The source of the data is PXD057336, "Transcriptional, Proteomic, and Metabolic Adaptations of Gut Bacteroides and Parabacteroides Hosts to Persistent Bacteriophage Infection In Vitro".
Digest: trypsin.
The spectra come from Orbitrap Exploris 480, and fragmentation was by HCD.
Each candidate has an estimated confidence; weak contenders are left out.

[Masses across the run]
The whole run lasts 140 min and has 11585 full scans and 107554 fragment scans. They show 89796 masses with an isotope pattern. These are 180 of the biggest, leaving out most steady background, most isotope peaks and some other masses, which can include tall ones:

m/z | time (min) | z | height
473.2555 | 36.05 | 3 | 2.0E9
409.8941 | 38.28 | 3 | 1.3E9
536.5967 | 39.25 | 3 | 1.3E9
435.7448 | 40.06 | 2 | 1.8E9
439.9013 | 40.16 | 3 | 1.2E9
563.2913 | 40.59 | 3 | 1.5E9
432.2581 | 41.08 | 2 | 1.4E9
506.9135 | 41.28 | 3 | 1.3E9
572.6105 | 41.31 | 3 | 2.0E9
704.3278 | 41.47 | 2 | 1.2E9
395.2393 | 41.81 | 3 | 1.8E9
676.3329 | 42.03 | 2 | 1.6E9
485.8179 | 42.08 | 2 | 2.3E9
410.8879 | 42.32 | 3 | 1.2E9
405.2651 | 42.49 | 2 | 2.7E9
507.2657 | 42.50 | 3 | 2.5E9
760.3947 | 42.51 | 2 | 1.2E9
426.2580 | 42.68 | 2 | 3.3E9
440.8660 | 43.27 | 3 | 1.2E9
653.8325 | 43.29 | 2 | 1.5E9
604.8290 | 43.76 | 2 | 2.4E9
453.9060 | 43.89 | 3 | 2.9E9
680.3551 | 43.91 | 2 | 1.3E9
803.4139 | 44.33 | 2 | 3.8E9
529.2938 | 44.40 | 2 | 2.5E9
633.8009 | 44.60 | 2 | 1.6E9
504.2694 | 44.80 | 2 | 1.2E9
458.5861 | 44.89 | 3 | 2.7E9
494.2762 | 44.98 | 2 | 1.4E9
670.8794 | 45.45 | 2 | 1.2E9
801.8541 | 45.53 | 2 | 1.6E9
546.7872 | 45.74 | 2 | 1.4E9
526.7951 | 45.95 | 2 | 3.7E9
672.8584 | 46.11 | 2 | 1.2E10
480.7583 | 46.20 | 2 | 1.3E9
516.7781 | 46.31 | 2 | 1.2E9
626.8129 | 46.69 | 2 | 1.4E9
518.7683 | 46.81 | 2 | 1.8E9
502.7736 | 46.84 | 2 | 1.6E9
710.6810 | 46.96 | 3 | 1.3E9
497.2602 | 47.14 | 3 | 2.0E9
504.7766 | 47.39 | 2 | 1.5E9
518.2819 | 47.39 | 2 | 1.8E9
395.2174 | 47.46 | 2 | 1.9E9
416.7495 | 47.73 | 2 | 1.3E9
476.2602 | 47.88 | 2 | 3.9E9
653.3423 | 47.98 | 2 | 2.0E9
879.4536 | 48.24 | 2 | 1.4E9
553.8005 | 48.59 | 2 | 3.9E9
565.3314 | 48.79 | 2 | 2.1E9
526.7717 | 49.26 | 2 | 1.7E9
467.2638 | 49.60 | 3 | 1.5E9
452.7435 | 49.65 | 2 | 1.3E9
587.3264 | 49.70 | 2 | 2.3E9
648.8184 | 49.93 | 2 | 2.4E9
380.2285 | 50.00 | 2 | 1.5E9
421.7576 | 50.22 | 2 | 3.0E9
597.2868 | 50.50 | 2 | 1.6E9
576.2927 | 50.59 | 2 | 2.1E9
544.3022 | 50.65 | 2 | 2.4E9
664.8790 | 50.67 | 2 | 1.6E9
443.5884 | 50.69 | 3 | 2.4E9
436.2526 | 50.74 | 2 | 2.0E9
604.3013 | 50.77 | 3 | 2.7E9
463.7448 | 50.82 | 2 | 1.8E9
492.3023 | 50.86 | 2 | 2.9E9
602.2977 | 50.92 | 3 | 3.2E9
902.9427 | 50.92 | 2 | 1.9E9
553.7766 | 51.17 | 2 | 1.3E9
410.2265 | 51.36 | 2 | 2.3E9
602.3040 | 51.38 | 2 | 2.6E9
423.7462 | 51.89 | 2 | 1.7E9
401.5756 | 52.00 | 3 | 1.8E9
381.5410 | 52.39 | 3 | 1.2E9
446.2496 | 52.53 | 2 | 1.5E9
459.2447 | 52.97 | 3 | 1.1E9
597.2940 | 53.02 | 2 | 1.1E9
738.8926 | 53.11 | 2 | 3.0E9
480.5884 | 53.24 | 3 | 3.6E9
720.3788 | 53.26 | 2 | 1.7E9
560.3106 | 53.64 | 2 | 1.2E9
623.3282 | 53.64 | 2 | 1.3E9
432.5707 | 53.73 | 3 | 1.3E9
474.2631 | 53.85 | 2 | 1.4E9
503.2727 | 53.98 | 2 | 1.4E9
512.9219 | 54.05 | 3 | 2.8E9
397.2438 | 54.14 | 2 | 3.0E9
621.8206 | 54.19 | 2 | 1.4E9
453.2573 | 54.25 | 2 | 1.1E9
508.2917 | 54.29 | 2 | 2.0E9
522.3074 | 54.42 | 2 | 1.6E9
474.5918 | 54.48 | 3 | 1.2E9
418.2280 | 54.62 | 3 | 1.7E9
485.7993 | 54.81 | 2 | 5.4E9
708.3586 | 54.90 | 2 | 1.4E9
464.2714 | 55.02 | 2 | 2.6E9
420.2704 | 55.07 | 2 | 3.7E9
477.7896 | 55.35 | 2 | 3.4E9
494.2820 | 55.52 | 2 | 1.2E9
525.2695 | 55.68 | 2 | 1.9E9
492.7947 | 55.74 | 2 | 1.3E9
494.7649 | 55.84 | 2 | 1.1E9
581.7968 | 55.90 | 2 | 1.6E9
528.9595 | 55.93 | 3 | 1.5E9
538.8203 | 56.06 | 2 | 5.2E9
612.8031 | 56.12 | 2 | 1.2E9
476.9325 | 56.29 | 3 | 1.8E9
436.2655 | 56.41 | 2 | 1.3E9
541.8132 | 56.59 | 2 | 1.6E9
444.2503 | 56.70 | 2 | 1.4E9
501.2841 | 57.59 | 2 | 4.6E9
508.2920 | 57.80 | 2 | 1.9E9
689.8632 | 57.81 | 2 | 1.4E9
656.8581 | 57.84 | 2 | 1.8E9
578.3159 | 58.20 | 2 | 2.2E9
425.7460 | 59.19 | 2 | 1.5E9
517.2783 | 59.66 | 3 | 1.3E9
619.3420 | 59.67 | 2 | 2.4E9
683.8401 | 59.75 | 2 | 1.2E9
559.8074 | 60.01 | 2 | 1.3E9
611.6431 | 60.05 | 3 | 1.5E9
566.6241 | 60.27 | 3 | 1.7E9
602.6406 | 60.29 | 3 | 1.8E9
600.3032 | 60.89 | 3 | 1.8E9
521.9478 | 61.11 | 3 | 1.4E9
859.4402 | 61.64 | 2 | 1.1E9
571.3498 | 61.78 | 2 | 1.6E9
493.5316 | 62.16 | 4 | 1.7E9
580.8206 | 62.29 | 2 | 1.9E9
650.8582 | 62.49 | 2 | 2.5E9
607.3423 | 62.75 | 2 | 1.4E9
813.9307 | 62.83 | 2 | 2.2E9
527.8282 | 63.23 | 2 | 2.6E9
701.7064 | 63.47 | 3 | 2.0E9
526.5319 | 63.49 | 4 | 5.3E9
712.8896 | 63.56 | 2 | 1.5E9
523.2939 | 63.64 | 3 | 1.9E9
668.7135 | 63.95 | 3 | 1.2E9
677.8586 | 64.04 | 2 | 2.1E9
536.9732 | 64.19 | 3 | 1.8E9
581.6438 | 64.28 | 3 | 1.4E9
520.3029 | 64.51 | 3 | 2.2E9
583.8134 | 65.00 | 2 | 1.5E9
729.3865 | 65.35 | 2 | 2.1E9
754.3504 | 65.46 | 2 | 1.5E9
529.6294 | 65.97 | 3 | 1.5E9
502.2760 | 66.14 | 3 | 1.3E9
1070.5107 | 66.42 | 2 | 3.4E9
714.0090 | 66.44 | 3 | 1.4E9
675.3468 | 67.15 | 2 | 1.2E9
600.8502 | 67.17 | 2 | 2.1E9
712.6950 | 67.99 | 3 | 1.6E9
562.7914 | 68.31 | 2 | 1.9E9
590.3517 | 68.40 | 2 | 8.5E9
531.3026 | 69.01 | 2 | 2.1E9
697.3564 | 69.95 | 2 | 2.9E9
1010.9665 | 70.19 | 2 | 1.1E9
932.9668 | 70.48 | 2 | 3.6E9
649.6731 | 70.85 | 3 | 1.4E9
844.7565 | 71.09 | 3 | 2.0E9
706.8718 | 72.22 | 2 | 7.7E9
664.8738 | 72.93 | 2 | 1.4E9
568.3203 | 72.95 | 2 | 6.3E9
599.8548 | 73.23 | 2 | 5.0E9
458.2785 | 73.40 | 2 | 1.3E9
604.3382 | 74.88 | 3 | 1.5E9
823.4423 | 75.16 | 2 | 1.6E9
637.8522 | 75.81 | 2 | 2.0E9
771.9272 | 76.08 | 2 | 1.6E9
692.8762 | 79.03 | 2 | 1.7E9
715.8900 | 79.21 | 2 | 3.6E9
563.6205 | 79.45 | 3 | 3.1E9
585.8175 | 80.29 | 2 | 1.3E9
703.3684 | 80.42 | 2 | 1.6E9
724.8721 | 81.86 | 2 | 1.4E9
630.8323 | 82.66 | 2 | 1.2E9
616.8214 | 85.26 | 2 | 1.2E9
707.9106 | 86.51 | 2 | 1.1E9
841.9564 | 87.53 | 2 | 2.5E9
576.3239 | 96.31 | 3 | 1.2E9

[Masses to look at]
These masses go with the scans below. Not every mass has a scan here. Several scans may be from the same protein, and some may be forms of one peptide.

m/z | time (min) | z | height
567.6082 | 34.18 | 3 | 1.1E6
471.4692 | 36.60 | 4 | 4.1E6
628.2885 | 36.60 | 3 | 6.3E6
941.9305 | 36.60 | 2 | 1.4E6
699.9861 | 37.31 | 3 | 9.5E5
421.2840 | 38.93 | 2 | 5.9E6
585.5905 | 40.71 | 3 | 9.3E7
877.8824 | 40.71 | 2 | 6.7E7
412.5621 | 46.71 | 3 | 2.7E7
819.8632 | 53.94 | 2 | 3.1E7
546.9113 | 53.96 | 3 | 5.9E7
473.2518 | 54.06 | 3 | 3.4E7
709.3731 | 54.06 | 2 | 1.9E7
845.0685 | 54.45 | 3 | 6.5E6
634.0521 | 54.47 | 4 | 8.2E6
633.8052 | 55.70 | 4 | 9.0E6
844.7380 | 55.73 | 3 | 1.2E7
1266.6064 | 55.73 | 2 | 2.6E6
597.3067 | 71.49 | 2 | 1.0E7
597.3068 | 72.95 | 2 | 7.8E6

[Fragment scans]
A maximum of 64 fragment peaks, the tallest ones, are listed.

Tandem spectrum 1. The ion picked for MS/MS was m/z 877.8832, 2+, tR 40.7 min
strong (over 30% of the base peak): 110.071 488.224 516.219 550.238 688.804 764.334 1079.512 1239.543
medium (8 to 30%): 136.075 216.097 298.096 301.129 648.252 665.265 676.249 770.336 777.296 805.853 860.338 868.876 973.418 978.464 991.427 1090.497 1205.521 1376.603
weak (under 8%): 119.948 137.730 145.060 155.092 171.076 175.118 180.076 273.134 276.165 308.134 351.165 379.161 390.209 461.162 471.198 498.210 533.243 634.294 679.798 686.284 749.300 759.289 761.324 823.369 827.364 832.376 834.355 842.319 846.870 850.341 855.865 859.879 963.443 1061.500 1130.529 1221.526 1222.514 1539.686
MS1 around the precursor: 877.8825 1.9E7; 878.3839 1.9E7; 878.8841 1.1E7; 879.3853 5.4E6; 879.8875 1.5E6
Possible peptides: {"SGAYHC[+57.0215]TTIVDC[+57.0215]NTR": "99%"}
Ion assignments: H immonium 110.071; Y immonium 136.075; b2 145.060; y1 175.118; b3 216.097; int YH-CO 273.134; y2 276.165; int HC[+57.0215] 298.096; int YH 301.129; a4 351.165; b4 379.161; y3 390.209; int YHC[+57.0215] 461.162; a5 488.224; b5-H2O 498.210; b5 516.219; y4 550.238; a6 648.252; y5 665.265; b6 676.249; y11-H2O++ 679.798; y11++ 688.804; a7 749.300; b7-H2O 759.289; y12-H2O++ 761.324; y6 764.334; y12++ 770.336; b7 777.296; y13++ 805.853; b8-H2O 860.338; p-H2O++ 868.876; b9-H2O 973.418; y8 978.464; b9 991.427; y9-H2O 1061.500; y9 1079.512; b10 1090.497; b11 1205.521; y10-H2O 1221.526; y10-NH3 1222.514; y10 1239.543; y11 1376.603

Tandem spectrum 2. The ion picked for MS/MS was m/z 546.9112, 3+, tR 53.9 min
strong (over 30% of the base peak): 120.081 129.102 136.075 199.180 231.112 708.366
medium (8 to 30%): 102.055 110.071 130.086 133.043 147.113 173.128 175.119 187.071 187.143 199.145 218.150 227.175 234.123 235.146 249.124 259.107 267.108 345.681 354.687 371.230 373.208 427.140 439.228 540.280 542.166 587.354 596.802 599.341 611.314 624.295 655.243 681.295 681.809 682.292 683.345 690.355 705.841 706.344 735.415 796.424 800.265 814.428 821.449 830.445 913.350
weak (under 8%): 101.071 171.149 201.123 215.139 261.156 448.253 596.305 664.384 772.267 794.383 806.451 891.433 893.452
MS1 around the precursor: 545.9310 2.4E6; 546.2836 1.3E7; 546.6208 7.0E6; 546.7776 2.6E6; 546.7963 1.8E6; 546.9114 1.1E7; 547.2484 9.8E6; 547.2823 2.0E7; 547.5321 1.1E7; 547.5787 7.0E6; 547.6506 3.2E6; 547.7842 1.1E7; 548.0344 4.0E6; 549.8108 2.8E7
Possible peptides: {"EFDC[+57.0215]EHIPATTYR": "99%"}
Ion assignments: a1 102.055; H immonium 110.071; F immonium 120.081; C(cam) immonium 133.043; Y immonium 136.075; y1 175.119; a2 249.124; b2-H2O 259.107; int EH 267.108; y6-H2O++ 345.681; y6++ 354.687; int C[+57.0215]EH 427.140; y3 439.228; y4 540.280; int DC[+57.0215]EH 542.166; y5 611.314; y10++ 624.295; y11++ 681.809; y6-H2O 690.355; y6 708.366; b6-H2O 800.265; y7 821.449; b7-H2O 913.350
Likely interfering peptide: KEILDTNYQGEVINHDVAK (4+), giving y1 147.113; y2 218.150; b3 371.230; b5 599.341; y6 683.345; b7 814.428

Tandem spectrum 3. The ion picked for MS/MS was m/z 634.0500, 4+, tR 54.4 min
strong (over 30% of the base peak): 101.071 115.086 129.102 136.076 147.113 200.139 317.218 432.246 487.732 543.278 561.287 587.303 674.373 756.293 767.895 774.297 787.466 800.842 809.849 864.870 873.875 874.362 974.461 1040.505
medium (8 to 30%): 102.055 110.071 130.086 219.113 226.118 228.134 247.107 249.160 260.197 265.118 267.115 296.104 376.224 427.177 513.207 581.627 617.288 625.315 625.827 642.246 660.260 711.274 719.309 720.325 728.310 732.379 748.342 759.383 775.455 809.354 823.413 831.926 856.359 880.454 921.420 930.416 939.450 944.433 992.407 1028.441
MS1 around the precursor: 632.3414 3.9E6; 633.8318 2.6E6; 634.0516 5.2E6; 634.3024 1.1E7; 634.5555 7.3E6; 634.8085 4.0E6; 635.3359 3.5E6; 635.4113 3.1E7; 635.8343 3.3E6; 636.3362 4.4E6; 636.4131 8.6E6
Possible peptides: {"EYTHENPQANRDYQLIEN[+0.9840]GIK": "99%"}
Ion assignments: Q immonium 101.071; a1 102.055; H immonium 110.071; y1-H2O 129.102; y1-NH3 130.086; Y immonium 136.076; y1 147.113; int PQ 226.118; y2 260.197; a2 265.118; y3 317.218; b7-H2O++ 427.177; y4 432.246; b4-H2O 513.207; y5-H2O 543.278; y5 561.287; y15+++ 587.303; y16+++ 625.315; b5-H2O 642.246; b5 660.260; y6 674.373; b12-H2O++ 719.309; b12++ 728.310; y12++ 732.379; b6-H2O 756.293; y13-NH3++ 759.383; y13++ 767.895; b6 774.297; b13-H2O++ 800.842; b13++ 809.849; y14-NH3++ 823.413; y14++ 831.926; b14-H2O++ 864.870; b14++ 873.875; y15++ 880.454; b15-H2O++ 921.420; b15++ 930.416

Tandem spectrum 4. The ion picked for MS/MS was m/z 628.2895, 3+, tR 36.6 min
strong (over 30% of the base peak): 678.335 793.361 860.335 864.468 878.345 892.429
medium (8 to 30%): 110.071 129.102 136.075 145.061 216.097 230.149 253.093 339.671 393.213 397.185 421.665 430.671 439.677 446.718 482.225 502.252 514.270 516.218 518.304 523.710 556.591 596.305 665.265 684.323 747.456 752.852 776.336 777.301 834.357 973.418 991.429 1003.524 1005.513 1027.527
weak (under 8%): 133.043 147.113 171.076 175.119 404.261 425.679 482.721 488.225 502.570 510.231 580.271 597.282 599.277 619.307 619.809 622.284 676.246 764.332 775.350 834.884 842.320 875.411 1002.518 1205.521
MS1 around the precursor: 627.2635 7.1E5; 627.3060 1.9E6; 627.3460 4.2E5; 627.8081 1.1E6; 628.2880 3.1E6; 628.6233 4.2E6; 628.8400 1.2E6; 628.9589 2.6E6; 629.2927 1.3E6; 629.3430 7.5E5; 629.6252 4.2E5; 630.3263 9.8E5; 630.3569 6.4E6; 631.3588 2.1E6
Relative to scan 1, the neutral mass is about 128.09 Da heavier. The peaks in common include scan 1's b2, b3, b5, b6, b7, b9 and b11. Shifted by that mass: scan 1's y2 to 404.261 (y3 here), y3 to 518.304 (y4 here), y4 to 678.335 (y5 here), y5 to 793.361 (y6 here), y6 to 892.429 (y7 here).
Possible peptides: {"SGAYHC[+57.0215]TTIVDC[+57.0215]NTRK": "99%"}
Ion assignments: H immonium 110.071; y1-H2O 129.102; C(cam) immonium 133.043; Y immonium 136.075; b2 145.061; y1 147.113; b3 216.097; y5++ 339.671; y6++ 397.185; y3 404.261; b8-H2O++ 430.671; b8++ 439.677; y7++ 446.718; a5 488.225; b5 516.218; y4 518.304; y13+++ 556.591; y14+++ 580.271; y15+++ 599.277; p-H2O+++ 622.284; b6 676.246; y5 678.335; y11++ 684.323; y12++ 752.852; y6-H2O 775.350; y6-NH3 776.336; b7 777.301; y6 793.361; b8-H2O 860.335; b8 878.345; y7 892.429; b9-H2O 973.418; b9 991.429; y8 1005.513; b11 1205.521

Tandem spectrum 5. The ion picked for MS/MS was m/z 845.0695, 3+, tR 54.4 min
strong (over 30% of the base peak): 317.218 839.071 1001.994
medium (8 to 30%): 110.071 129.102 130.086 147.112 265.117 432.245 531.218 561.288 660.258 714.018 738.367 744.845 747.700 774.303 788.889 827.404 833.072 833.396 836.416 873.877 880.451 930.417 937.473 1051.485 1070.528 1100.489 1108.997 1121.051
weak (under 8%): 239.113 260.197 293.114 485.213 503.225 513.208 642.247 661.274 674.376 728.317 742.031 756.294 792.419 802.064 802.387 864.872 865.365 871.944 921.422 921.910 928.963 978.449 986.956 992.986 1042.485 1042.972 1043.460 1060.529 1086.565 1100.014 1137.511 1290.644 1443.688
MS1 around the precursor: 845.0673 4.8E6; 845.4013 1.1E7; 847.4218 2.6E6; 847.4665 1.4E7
The same neutral mass as scan 3, in a different charge state and at about the same time. Shared peaks include that scan's b15++, y1, y2, y3, y4, y5, y6 and y15++.
Possible peptides: {"EYTHENPQANRDYQLIEN[+0.9840]GIK": "99%"}
Ion assignments: H immonium 110.071; y1-H2O 129.102; y1-NH3 130.086; y1 147.112; int TH 239.113; y2 260.197; a2 265.117; b2 293.114; y3 317.218; y4 432.245; a4 503.225; b4-H2O 513.208; b4 531.218; y5 561.288; b5-H2O 642.247; b5 660.258; y6 674.376; y18+++ 714.018; b12++ 728.317; y19+++ 747.700; b6-H2O 756.294; b6 774.303; p-H2O+++ 839.071; b14-H2O++ 864.872; b14-NH3++ 865.365; y15-NH3++ 871.944; b14++ 873.877; y15++ 880.451; b15-H2O++ 921.422; b15-NH3++ 921.910; y16-NH3++ 928.963; b15++ 930.417; y16++ 937.473; b16-NH3++ 978.449; b16++ 986.956; y17-H2O++ 992.986; y17++ 1001.994; b17-H2O++ 1042.485; b17-NH3++ 1042.972; b17++ 1051.485; y18++ 1070.528; b18-NH3++ 1100.489; b18++ 1108.997; y19++ 1121.051; b19++ 1137.511

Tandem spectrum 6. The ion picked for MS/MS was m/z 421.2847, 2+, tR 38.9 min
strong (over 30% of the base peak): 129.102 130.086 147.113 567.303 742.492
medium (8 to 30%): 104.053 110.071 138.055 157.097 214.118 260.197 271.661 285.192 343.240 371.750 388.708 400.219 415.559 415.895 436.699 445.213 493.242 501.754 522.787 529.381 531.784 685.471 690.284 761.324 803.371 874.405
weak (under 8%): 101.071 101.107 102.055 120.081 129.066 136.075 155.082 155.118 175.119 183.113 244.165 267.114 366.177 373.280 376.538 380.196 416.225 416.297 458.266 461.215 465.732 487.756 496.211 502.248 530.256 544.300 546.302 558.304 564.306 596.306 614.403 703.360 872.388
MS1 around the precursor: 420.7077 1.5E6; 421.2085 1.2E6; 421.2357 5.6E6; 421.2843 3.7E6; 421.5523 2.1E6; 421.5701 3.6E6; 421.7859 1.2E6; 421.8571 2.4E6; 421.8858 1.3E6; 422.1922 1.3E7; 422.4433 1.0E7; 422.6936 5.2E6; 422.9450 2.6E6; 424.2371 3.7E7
Possible peptides: {"VGGVILRK": "98%"}
Ion assignments: K immonium 101.107; a2 129.102; y1-NH3 130.086; y1 147.113; b2 157.097; b3 214.118; y6++ 343.240; y7++ 371.750; y3 416.297; y4 529.381; y6 685.471; y7 742.492

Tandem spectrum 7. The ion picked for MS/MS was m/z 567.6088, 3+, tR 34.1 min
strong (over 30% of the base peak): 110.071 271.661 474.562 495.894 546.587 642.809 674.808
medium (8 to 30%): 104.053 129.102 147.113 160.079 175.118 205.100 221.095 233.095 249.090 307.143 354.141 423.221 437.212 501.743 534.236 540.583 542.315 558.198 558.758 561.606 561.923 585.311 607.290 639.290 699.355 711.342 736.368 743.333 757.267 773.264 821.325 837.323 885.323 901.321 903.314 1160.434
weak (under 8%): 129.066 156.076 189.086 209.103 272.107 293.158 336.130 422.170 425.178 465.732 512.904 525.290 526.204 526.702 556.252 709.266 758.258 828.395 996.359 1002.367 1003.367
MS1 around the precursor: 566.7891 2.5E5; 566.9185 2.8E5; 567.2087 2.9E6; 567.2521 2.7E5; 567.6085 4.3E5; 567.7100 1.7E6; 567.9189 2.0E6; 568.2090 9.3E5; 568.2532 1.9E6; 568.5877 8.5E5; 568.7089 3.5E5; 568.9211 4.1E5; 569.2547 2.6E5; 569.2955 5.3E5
Possible peptides: {"SVREYTHENPQANR": "90%"}
Ion assignments: H immonium 110.071; y1 175.118; y5++ 293.158; b7++ 437.212; b8++ 501.743; b9++ 558.758; p-H2O+++ 561.606; p-NH3+++ 561.923; y5 585.311; b10++ 607.290; y6 699.355; b6 736.368; y7 828.395
Likely interfering peptide: MTGAGM[+15.9949]M[+15.9949]DC[+57.0215]K (2+), giving y1 147.113; b2 233.095; y2 307.143; y3 422.170; y6 773.264; y8 901.321; y9 1002.367

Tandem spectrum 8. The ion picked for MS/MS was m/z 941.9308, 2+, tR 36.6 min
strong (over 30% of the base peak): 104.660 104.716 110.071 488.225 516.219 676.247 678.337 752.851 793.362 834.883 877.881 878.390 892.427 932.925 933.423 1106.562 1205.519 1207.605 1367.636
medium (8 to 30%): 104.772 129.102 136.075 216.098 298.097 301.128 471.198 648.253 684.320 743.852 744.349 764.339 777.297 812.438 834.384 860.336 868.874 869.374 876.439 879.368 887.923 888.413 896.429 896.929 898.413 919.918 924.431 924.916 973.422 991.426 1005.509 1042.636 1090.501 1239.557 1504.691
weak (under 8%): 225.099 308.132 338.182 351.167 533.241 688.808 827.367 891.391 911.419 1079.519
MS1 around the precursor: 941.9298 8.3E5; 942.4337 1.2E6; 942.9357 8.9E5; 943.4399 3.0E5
The same neutral mass as scan 4, in a different charge state and at about the same time. Recurring here: that scan's b9, b11, y5, y6, y7, y8, y11++ and y12++.
Possible peptides: {"SGAYHC[+57.0215]TTIVDC[+57.0215]NTRK": "99%"}
Ion assignments: H immonium 110.071; y1-H2O 129.102; Y immonium 136.075; b3 216.098; int HC[+57.0215] 298.097; int YH 301.128; a5 488.225; b5 516.219; a6 648.253; b6 676.247; y5 678.337; y11++ 684.320; y12-H2O++ 743.852; y12-H2O++ M+1 744.349; y12++ 752.851; b7 777.297; y6 793.362; y13++ 834.384; y13++ M+1 834.883; b8-H2O 860.336; b15++ 868.874; b15++ M+1 869.374; y7 892.427; y15++ 898.413; p-H2O++ 932.925; p-NH3++ 933.423; b9-H2O 973.422; b9 991.426; y8 1005.509; b10 1090.501; y9 1106.562; b11 1205.519; y10 1207.605; y11 1367.636; y12 1504.691

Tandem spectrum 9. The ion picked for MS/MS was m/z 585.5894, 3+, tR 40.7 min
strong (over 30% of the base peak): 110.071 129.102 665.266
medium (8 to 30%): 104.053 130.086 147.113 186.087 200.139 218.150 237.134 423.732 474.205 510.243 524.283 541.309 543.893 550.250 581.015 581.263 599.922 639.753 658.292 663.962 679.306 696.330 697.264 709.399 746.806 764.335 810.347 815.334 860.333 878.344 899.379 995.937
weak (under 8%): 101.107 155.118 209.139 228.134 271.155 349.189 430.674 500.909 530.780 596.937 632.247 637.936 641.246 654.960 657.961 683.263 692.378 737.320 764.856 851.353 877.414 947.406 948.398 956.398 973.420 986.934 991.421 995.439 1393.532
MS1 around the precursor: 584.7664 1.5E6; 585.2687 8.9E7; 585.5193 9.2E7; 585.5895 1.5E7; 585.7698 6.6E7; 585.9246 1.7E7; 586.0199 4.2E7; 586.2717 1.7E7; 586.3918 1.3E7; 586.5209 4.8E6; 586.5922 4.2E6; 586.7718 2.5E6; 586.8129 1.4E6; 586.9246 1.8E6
The same neutral mass as scan 1, in a different charge state and at about the same time. The peaks in common include scan 1's b9, y5 and y6.
Possible peptides: {"SGAYHC[+57.0215]TTIVDC[+57.0215]NTR": "90%"}
Ion assignments: H immonium 110.071; b8-H2O++ 430.674; y5 665.266; y6 764.335; b8-H2O 860.333; y7 877.414; b8 878.344; b9-H2O 973.420; b9 991.421
Likely interfering peptide: KANINPAHVDSEDHMESNMAK (4+), giving y1 147.113; b2 200.139; y2 218.150; y3 349.189; b5 541.309; y6 679.306; b7 709.399; y7 810.347; y8 947.406; y12 1393.532

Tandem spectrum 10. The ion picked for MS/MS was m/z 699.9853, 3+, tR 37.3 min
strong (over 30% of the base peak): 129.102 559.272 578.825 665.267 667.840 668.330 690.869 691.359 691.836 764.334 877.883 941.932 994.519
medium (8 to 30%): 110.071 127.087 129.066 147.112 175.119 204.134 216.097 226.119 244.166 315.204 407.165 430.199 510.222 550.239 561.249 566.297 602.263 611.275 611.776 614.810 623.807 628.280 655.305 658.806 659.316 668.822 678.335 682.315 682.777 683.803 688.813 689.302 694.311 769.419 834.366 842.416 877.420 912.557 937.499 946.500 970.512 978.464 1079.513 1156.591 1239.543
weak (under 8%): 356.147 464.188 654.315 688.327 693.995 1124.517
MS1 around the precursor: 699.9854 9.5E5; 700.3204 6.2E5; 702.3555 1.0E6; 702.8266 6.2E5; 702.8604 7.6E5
Against scan 1, the neutral mass is about 343.18 Da heavier. Shared peaks include scan 1's y1, y4, y5, y6, y8, y9 and y10. Moved by the same mass, divided by the ion's charge: scan 1's y12++ to 941.932 (y16++ here).
Possible peptides: {"TNKSGAYHC[+57.0215]TTIVDC[+57.0215]NTR": "99%"}
Ion assignments: H immonium 110.071; y1 175.119; b2 216.097; b9++ 510.222; y4 550.239; b11-H2O++ 602.263; b12-H2O++ 658.806; y5 665.267; p-NH3+++ 694.311; y6 764.334; y14++ 834.366; y7 877.420; y15++ 877.883; y16++ 941.932; y8 978.464; y9 1079.513; y10 1239.543

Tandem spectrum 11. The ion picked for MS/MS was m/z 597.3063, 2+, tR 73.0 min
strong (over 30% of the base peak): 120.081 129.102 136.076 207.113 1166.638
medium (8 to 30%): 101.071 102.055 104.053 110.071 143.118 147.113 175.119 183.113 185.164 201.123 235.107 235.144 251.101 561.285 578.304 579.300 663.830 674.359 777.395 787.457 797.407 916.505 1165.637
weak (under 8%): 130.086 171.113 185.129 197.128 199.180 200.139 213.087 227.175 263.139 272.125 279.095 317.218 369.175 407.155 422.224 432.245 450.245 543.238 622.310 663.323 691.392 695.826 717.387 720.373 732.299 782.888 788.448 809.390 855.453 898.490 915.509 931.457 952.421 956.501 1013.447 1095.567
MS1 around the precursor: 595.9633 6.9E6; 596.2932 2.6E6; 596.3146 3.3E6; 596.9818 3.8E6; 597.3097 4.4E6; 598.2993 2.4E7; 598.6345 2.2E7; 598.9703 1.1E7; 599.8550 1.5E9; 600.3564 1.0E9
Relative to scan 3, this peptide measures about 1339.57 Da lighter. Recurring here: scan 3's y1, y3, y4, y5 and y6.
Possible peptides: {"DYQLIEN[+0.9840]GIK": "95%"}
Ion assignments: Q immonium 101.071; E immonium 102.055; y1-H2O 129.102; y1-NH3 130.086; Y immonium 136.076; y1 147.113; a2 251.101; b2 279.095; y3 317.218; b3 407.155; y4 432.245; y5 561.285; y6 674.359; y7 787.457; y8-NH3 898.490; y8 915.509

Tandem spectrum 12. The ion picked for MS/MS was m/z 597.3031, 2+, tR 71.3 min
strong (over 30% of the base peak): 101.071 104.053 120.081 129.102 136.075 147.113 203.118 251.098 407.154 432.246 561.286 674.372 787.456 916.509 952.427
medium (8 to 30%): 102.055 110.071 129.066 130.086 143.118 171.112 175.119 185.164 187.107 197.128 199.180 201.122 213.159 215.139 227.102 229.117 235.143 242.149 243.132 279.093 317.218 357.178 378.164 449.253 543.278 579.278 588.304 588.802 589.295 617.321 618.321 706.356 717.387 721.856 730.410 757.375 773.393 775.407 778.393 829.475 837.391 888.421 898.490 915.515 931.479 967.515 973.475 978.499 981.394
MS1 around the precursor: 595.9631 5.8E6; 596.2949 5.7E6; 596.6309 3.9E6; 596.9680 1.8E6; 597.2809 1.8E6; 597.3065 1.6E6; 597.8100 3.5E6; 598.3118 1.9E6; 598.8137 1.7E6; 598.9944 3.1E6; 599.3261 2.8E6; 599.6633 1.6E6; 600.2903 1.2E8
Same precursor as scan 11, but 2 min earlier. Recurring here: scan 11's b3, y1, y3, y4, y5, y6, y7 and y8.
Possible peptides: {"DYQLIEN[+0.9840]GIK": "99%"}
Ion assignments: Q immonium 101.071; E immonium 102.055; y1-H2O 129.102; y1-NH3 130.086; Y immonium 136.075; y1 147.113; y3 317.218; b3 407.154; y4 432.246; y8-H2O++ 449.253; y5-H2O 543.278; y5 561.286; p-H2O++ 588.304; p-H2O++ M+1 588.802; y6 674.372; y7 787.456; y8-NH3 898.490; y8 915.515

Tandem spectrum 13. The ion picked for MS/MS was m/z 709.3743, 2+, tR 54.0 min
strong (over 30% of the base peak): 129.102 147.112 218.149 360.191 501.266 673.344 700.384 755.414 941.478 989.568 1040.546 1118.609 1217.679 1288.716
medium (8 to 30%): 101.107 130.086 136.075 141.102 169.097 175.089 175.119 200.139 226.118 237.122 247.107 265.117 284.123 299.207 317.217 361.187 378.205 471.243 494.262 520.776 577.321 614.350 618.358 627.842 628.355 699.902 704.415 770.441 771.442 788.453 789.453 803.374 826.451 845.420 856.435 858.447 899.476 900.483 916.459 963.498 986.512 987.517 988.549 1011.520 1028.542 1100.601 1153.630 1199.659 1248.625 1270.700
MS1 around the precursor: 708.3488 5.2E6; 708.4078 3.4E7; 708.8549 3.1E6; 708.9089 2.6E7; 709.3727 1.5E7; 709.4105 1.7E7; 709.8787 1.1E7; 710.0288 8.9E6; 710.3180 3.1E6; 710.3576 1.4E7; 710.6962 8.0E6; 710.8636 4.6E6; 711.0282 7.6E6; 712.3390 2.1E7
Possible peptides: {"YTLVDAHSATALR": "99%"}
Ion assignments: Y immonium 136.075; y1 175.119; a2 237.122; b2-H2O 247.107; b2 265.117; b3-H2O 360.191; b3 378.205; y9++ 471.243; y10++ 520.776; y11++ 577.321; y6 618.358; y12++ 627.842; y7 755.414; y8 826.451; y9 941.478; y10 1040.546; y11 1153.630
Likely interfering peptide: KAVESLTQELVAK (2+), giving y1 147.112; b2 200.139; y2 218.149; b3 299.207; y3 317.217; y7 788.453; b9 986.512

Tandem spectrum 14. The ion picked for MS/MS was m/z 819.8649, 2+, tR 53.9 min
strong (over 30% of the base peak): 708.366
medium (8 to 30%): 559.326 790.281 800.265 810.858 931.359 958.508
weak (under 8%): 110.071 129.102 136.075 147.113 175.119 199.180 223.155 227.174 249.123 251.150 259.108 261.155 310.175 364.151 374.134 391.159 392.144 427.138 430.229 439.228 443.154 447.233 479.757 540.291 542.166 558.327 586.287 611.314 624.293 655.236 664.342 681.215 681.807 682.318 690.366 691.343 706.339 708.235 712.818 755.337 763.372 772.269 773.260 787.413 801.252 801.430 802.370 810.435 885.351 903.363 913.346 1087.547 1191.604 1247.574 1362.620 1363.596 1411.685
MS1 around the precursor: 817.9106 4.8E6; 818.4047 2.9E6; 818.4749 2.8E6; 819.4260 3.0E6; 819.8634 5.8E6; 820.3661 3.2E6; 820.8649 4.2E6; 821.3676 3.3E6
Same neutral mass as scan 2, at another charge and at about the same time. Recurring here: that scan's y1, y3, y5, y6, y10++ and y11++.
Possible peptides: {"EFDC[+57.0215]EHIPATTYR": "99%"}
Ion assignments: H immonium 110.071; Y immonium 136.075; y1 175.119; int HI-CO 223.155; a2 249.123; int HI 251.150; b2-H2O 259.108; a3 364.151; b3-H2O 374.134; b3 392.144; int C[+57.0215]EH 427.138; y3 439.228; y8++ 479.757; int DC[+57.0215]EH 542.166; y5 611.314; y10++ 624.293; b5 681.215; y11++ 681.807; y6-NH3 691.343; y6 708.366; y12++ 755.337; b6-H2O 800.265; p-H2O++ 810.858; a7 903.363; b7-H2O 913.346; b7 931.359; y8 958.508; y9 1087.547; y10 1247.574

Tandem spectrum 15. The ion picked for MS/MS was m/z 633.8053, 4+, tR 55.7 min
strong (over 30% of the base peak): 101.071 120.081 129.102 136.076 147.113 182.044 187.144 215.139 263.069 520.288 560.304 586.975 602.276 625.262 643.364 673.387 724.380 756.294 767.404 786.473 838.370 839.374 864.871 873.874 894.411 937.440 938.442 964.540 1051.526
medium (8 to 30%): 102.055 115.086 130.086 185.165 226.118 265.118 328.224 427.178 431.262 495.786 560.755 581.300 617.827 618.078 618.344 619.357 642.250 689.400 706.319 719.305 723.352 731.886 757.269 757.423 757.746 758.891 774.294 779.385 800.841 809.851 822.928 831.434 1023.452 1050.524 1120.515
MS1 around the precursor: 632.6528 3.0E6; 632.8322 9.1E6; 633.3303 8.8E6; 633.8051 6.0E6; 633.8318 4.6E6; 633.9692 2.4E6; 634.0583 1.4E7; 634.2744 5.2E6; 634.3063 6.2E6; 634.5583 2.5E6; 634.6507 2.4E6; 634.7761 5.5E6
Compared with scan 3, the neutral mass is about 0.98 Da lighter. Recurring here: that scan's b13++, b14++ and y1. Shifted by that mass, divided by the ion's charge: scan 3's y4 to 431.262, y5 to 560.304, y6 to 673.387, y12++ to 731.886, y13++ to 767.404.
Possible peptides: {"EYTHENPQANRDYQLIENGIK": "99%"}
Ion assignments: Q immonium 101.071; a1 102.055; y1-H2O 129.102; y1-NH3 130.086; Y immonium 136.076; y1 147.113; a2 265.118; b7-H2O++ 427.178; y4 431.262; y5 560.304; y15+++ 586.975; b5-H2O 642.250; y6 673.387; b12-H2O++ 719.305; y12++ 731.886; b6-H2O 756.294; y13-NH3++ 758.891; y13++ 767.404; y7 786.473; b13-H2O++ 800.841; b13++ 809.851; y14-NH3++ 822.928; y14++ 831.434; b14-H2O++ 864.871; b14++ 873.874
Likely interfering peptide: TIIVDSTVTC[+57.0215]R (2+), giving b2 215.139; b3 328.224; y7 838.370; y8 937.440; y9 1050.524

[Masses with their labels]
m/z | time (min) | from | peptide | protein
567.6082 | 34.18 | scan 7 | SVREYTHENPQANR | 4-alpha-glucanotransferase (A0AAQ0LM01)
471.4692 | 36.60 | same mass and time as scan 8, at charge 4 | SGAYHC[+57.0215]TTIVDC[+57.0215]NTRK | 4-alpha-glucanotransferase (A0AAQ0LM01)
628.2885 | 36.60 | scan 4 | SGAYHC[+57.0215]TTIVDC[+57.0215]NTRK | 4-alpha-glucanotransferase (A0AAQ0LM01)
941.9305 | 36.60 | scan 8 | SGAYHC[+57.0215]TTIVDC[+57.0215]NTRK | 4-alpha-glucanotransferase (A0AAQ0LM01)
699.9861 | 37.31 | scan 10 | TNKSGAYHC[+57.0215]TTIVDC[+57.0215]NTR | 4-alpha-glucanotransferase (A0AAQ0LM01)
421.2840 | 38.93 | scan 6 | VGGVILRK | 4-alpha-glucanotransferase (A0AAQ0LM01)
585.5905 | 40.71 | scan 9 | SGAYHC[+57.0215]TTIVDC[+57.0215]NTR | 4-alpha-glucanotransferase (A0AAQ0LM01)
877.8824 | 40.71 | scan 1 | SGAYHC[+57.0215]TTIVDC[+57.0215]NTR | 4-alpha-glucanotransferase (A0AAQ0LM01)
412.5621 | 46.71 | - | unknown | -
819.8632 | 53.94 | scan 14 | EFDC[+57.0215]EHIPATTYR | 4-alpha-glucanotransferase (A0AAQ0LM01)
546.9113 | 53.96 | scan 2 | EFDC[+57.0215]EHIPATTYR | 4-alpha-glucanotransferase (A0AAQ0LM01)
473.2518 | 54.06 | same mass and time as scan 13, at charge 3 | YTLVDAHSATALR | 4-alpha-glucanotransferase (A0AAQ0LM01)
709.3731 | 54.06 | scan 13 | YTLVDAHSATALR | 4-alpha-glucanotransferase (A0AAQ0LM01)
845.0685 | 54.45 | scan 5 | EYTHENPQANRDYQLIEN[+0.9840]GIK | 4-alpha-glucanotransferase (A0AAQ0LM01)
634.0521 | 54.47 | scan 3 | EYTHENPQANRDYQLIEN[+0.9840]GIK | 4-alpha-glucanotransferase (A0AAQ0LM01)
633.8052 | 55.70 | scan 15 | EYTHENPQANRDYQLIENGIK | 4-alpha-glucanotransferase (A0AAQ0LM01)
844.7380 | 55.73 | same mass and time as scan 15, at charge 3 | EYTHENPQANRDYQLIENGIK | 4-alpha-glucanotransferase (A0AAQ0LM01)
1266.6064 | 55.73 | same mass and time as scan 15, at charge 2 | EYTHENPQANRDYQLIENGIK | 4-alpha-glucanotransferase (A0AAQ0LM01)
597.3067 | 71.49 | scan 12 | DYQLIEN[+0.9840]GIK | 4-alpha-glucanotransferase (A0AAQ0LM01)
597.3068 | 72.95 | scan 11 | DYQLIEN[+0.9840]GIK | 4-alpha-glucanotransferase (A0AAQ0LM01)

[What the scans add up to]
- Scans 1, 2, 3, 4, 5, 6, 7, 8, 9, 10, 11, 12, 13, 14 and 15: 9 peptides of 4-alpha-glucanotransferase (DWX27_15065, A0AAQ0LM01, Bacteroides intestinalis). These scans cover residues 25-43, 99-119, 134-146 and 155-178 of its 646 residues.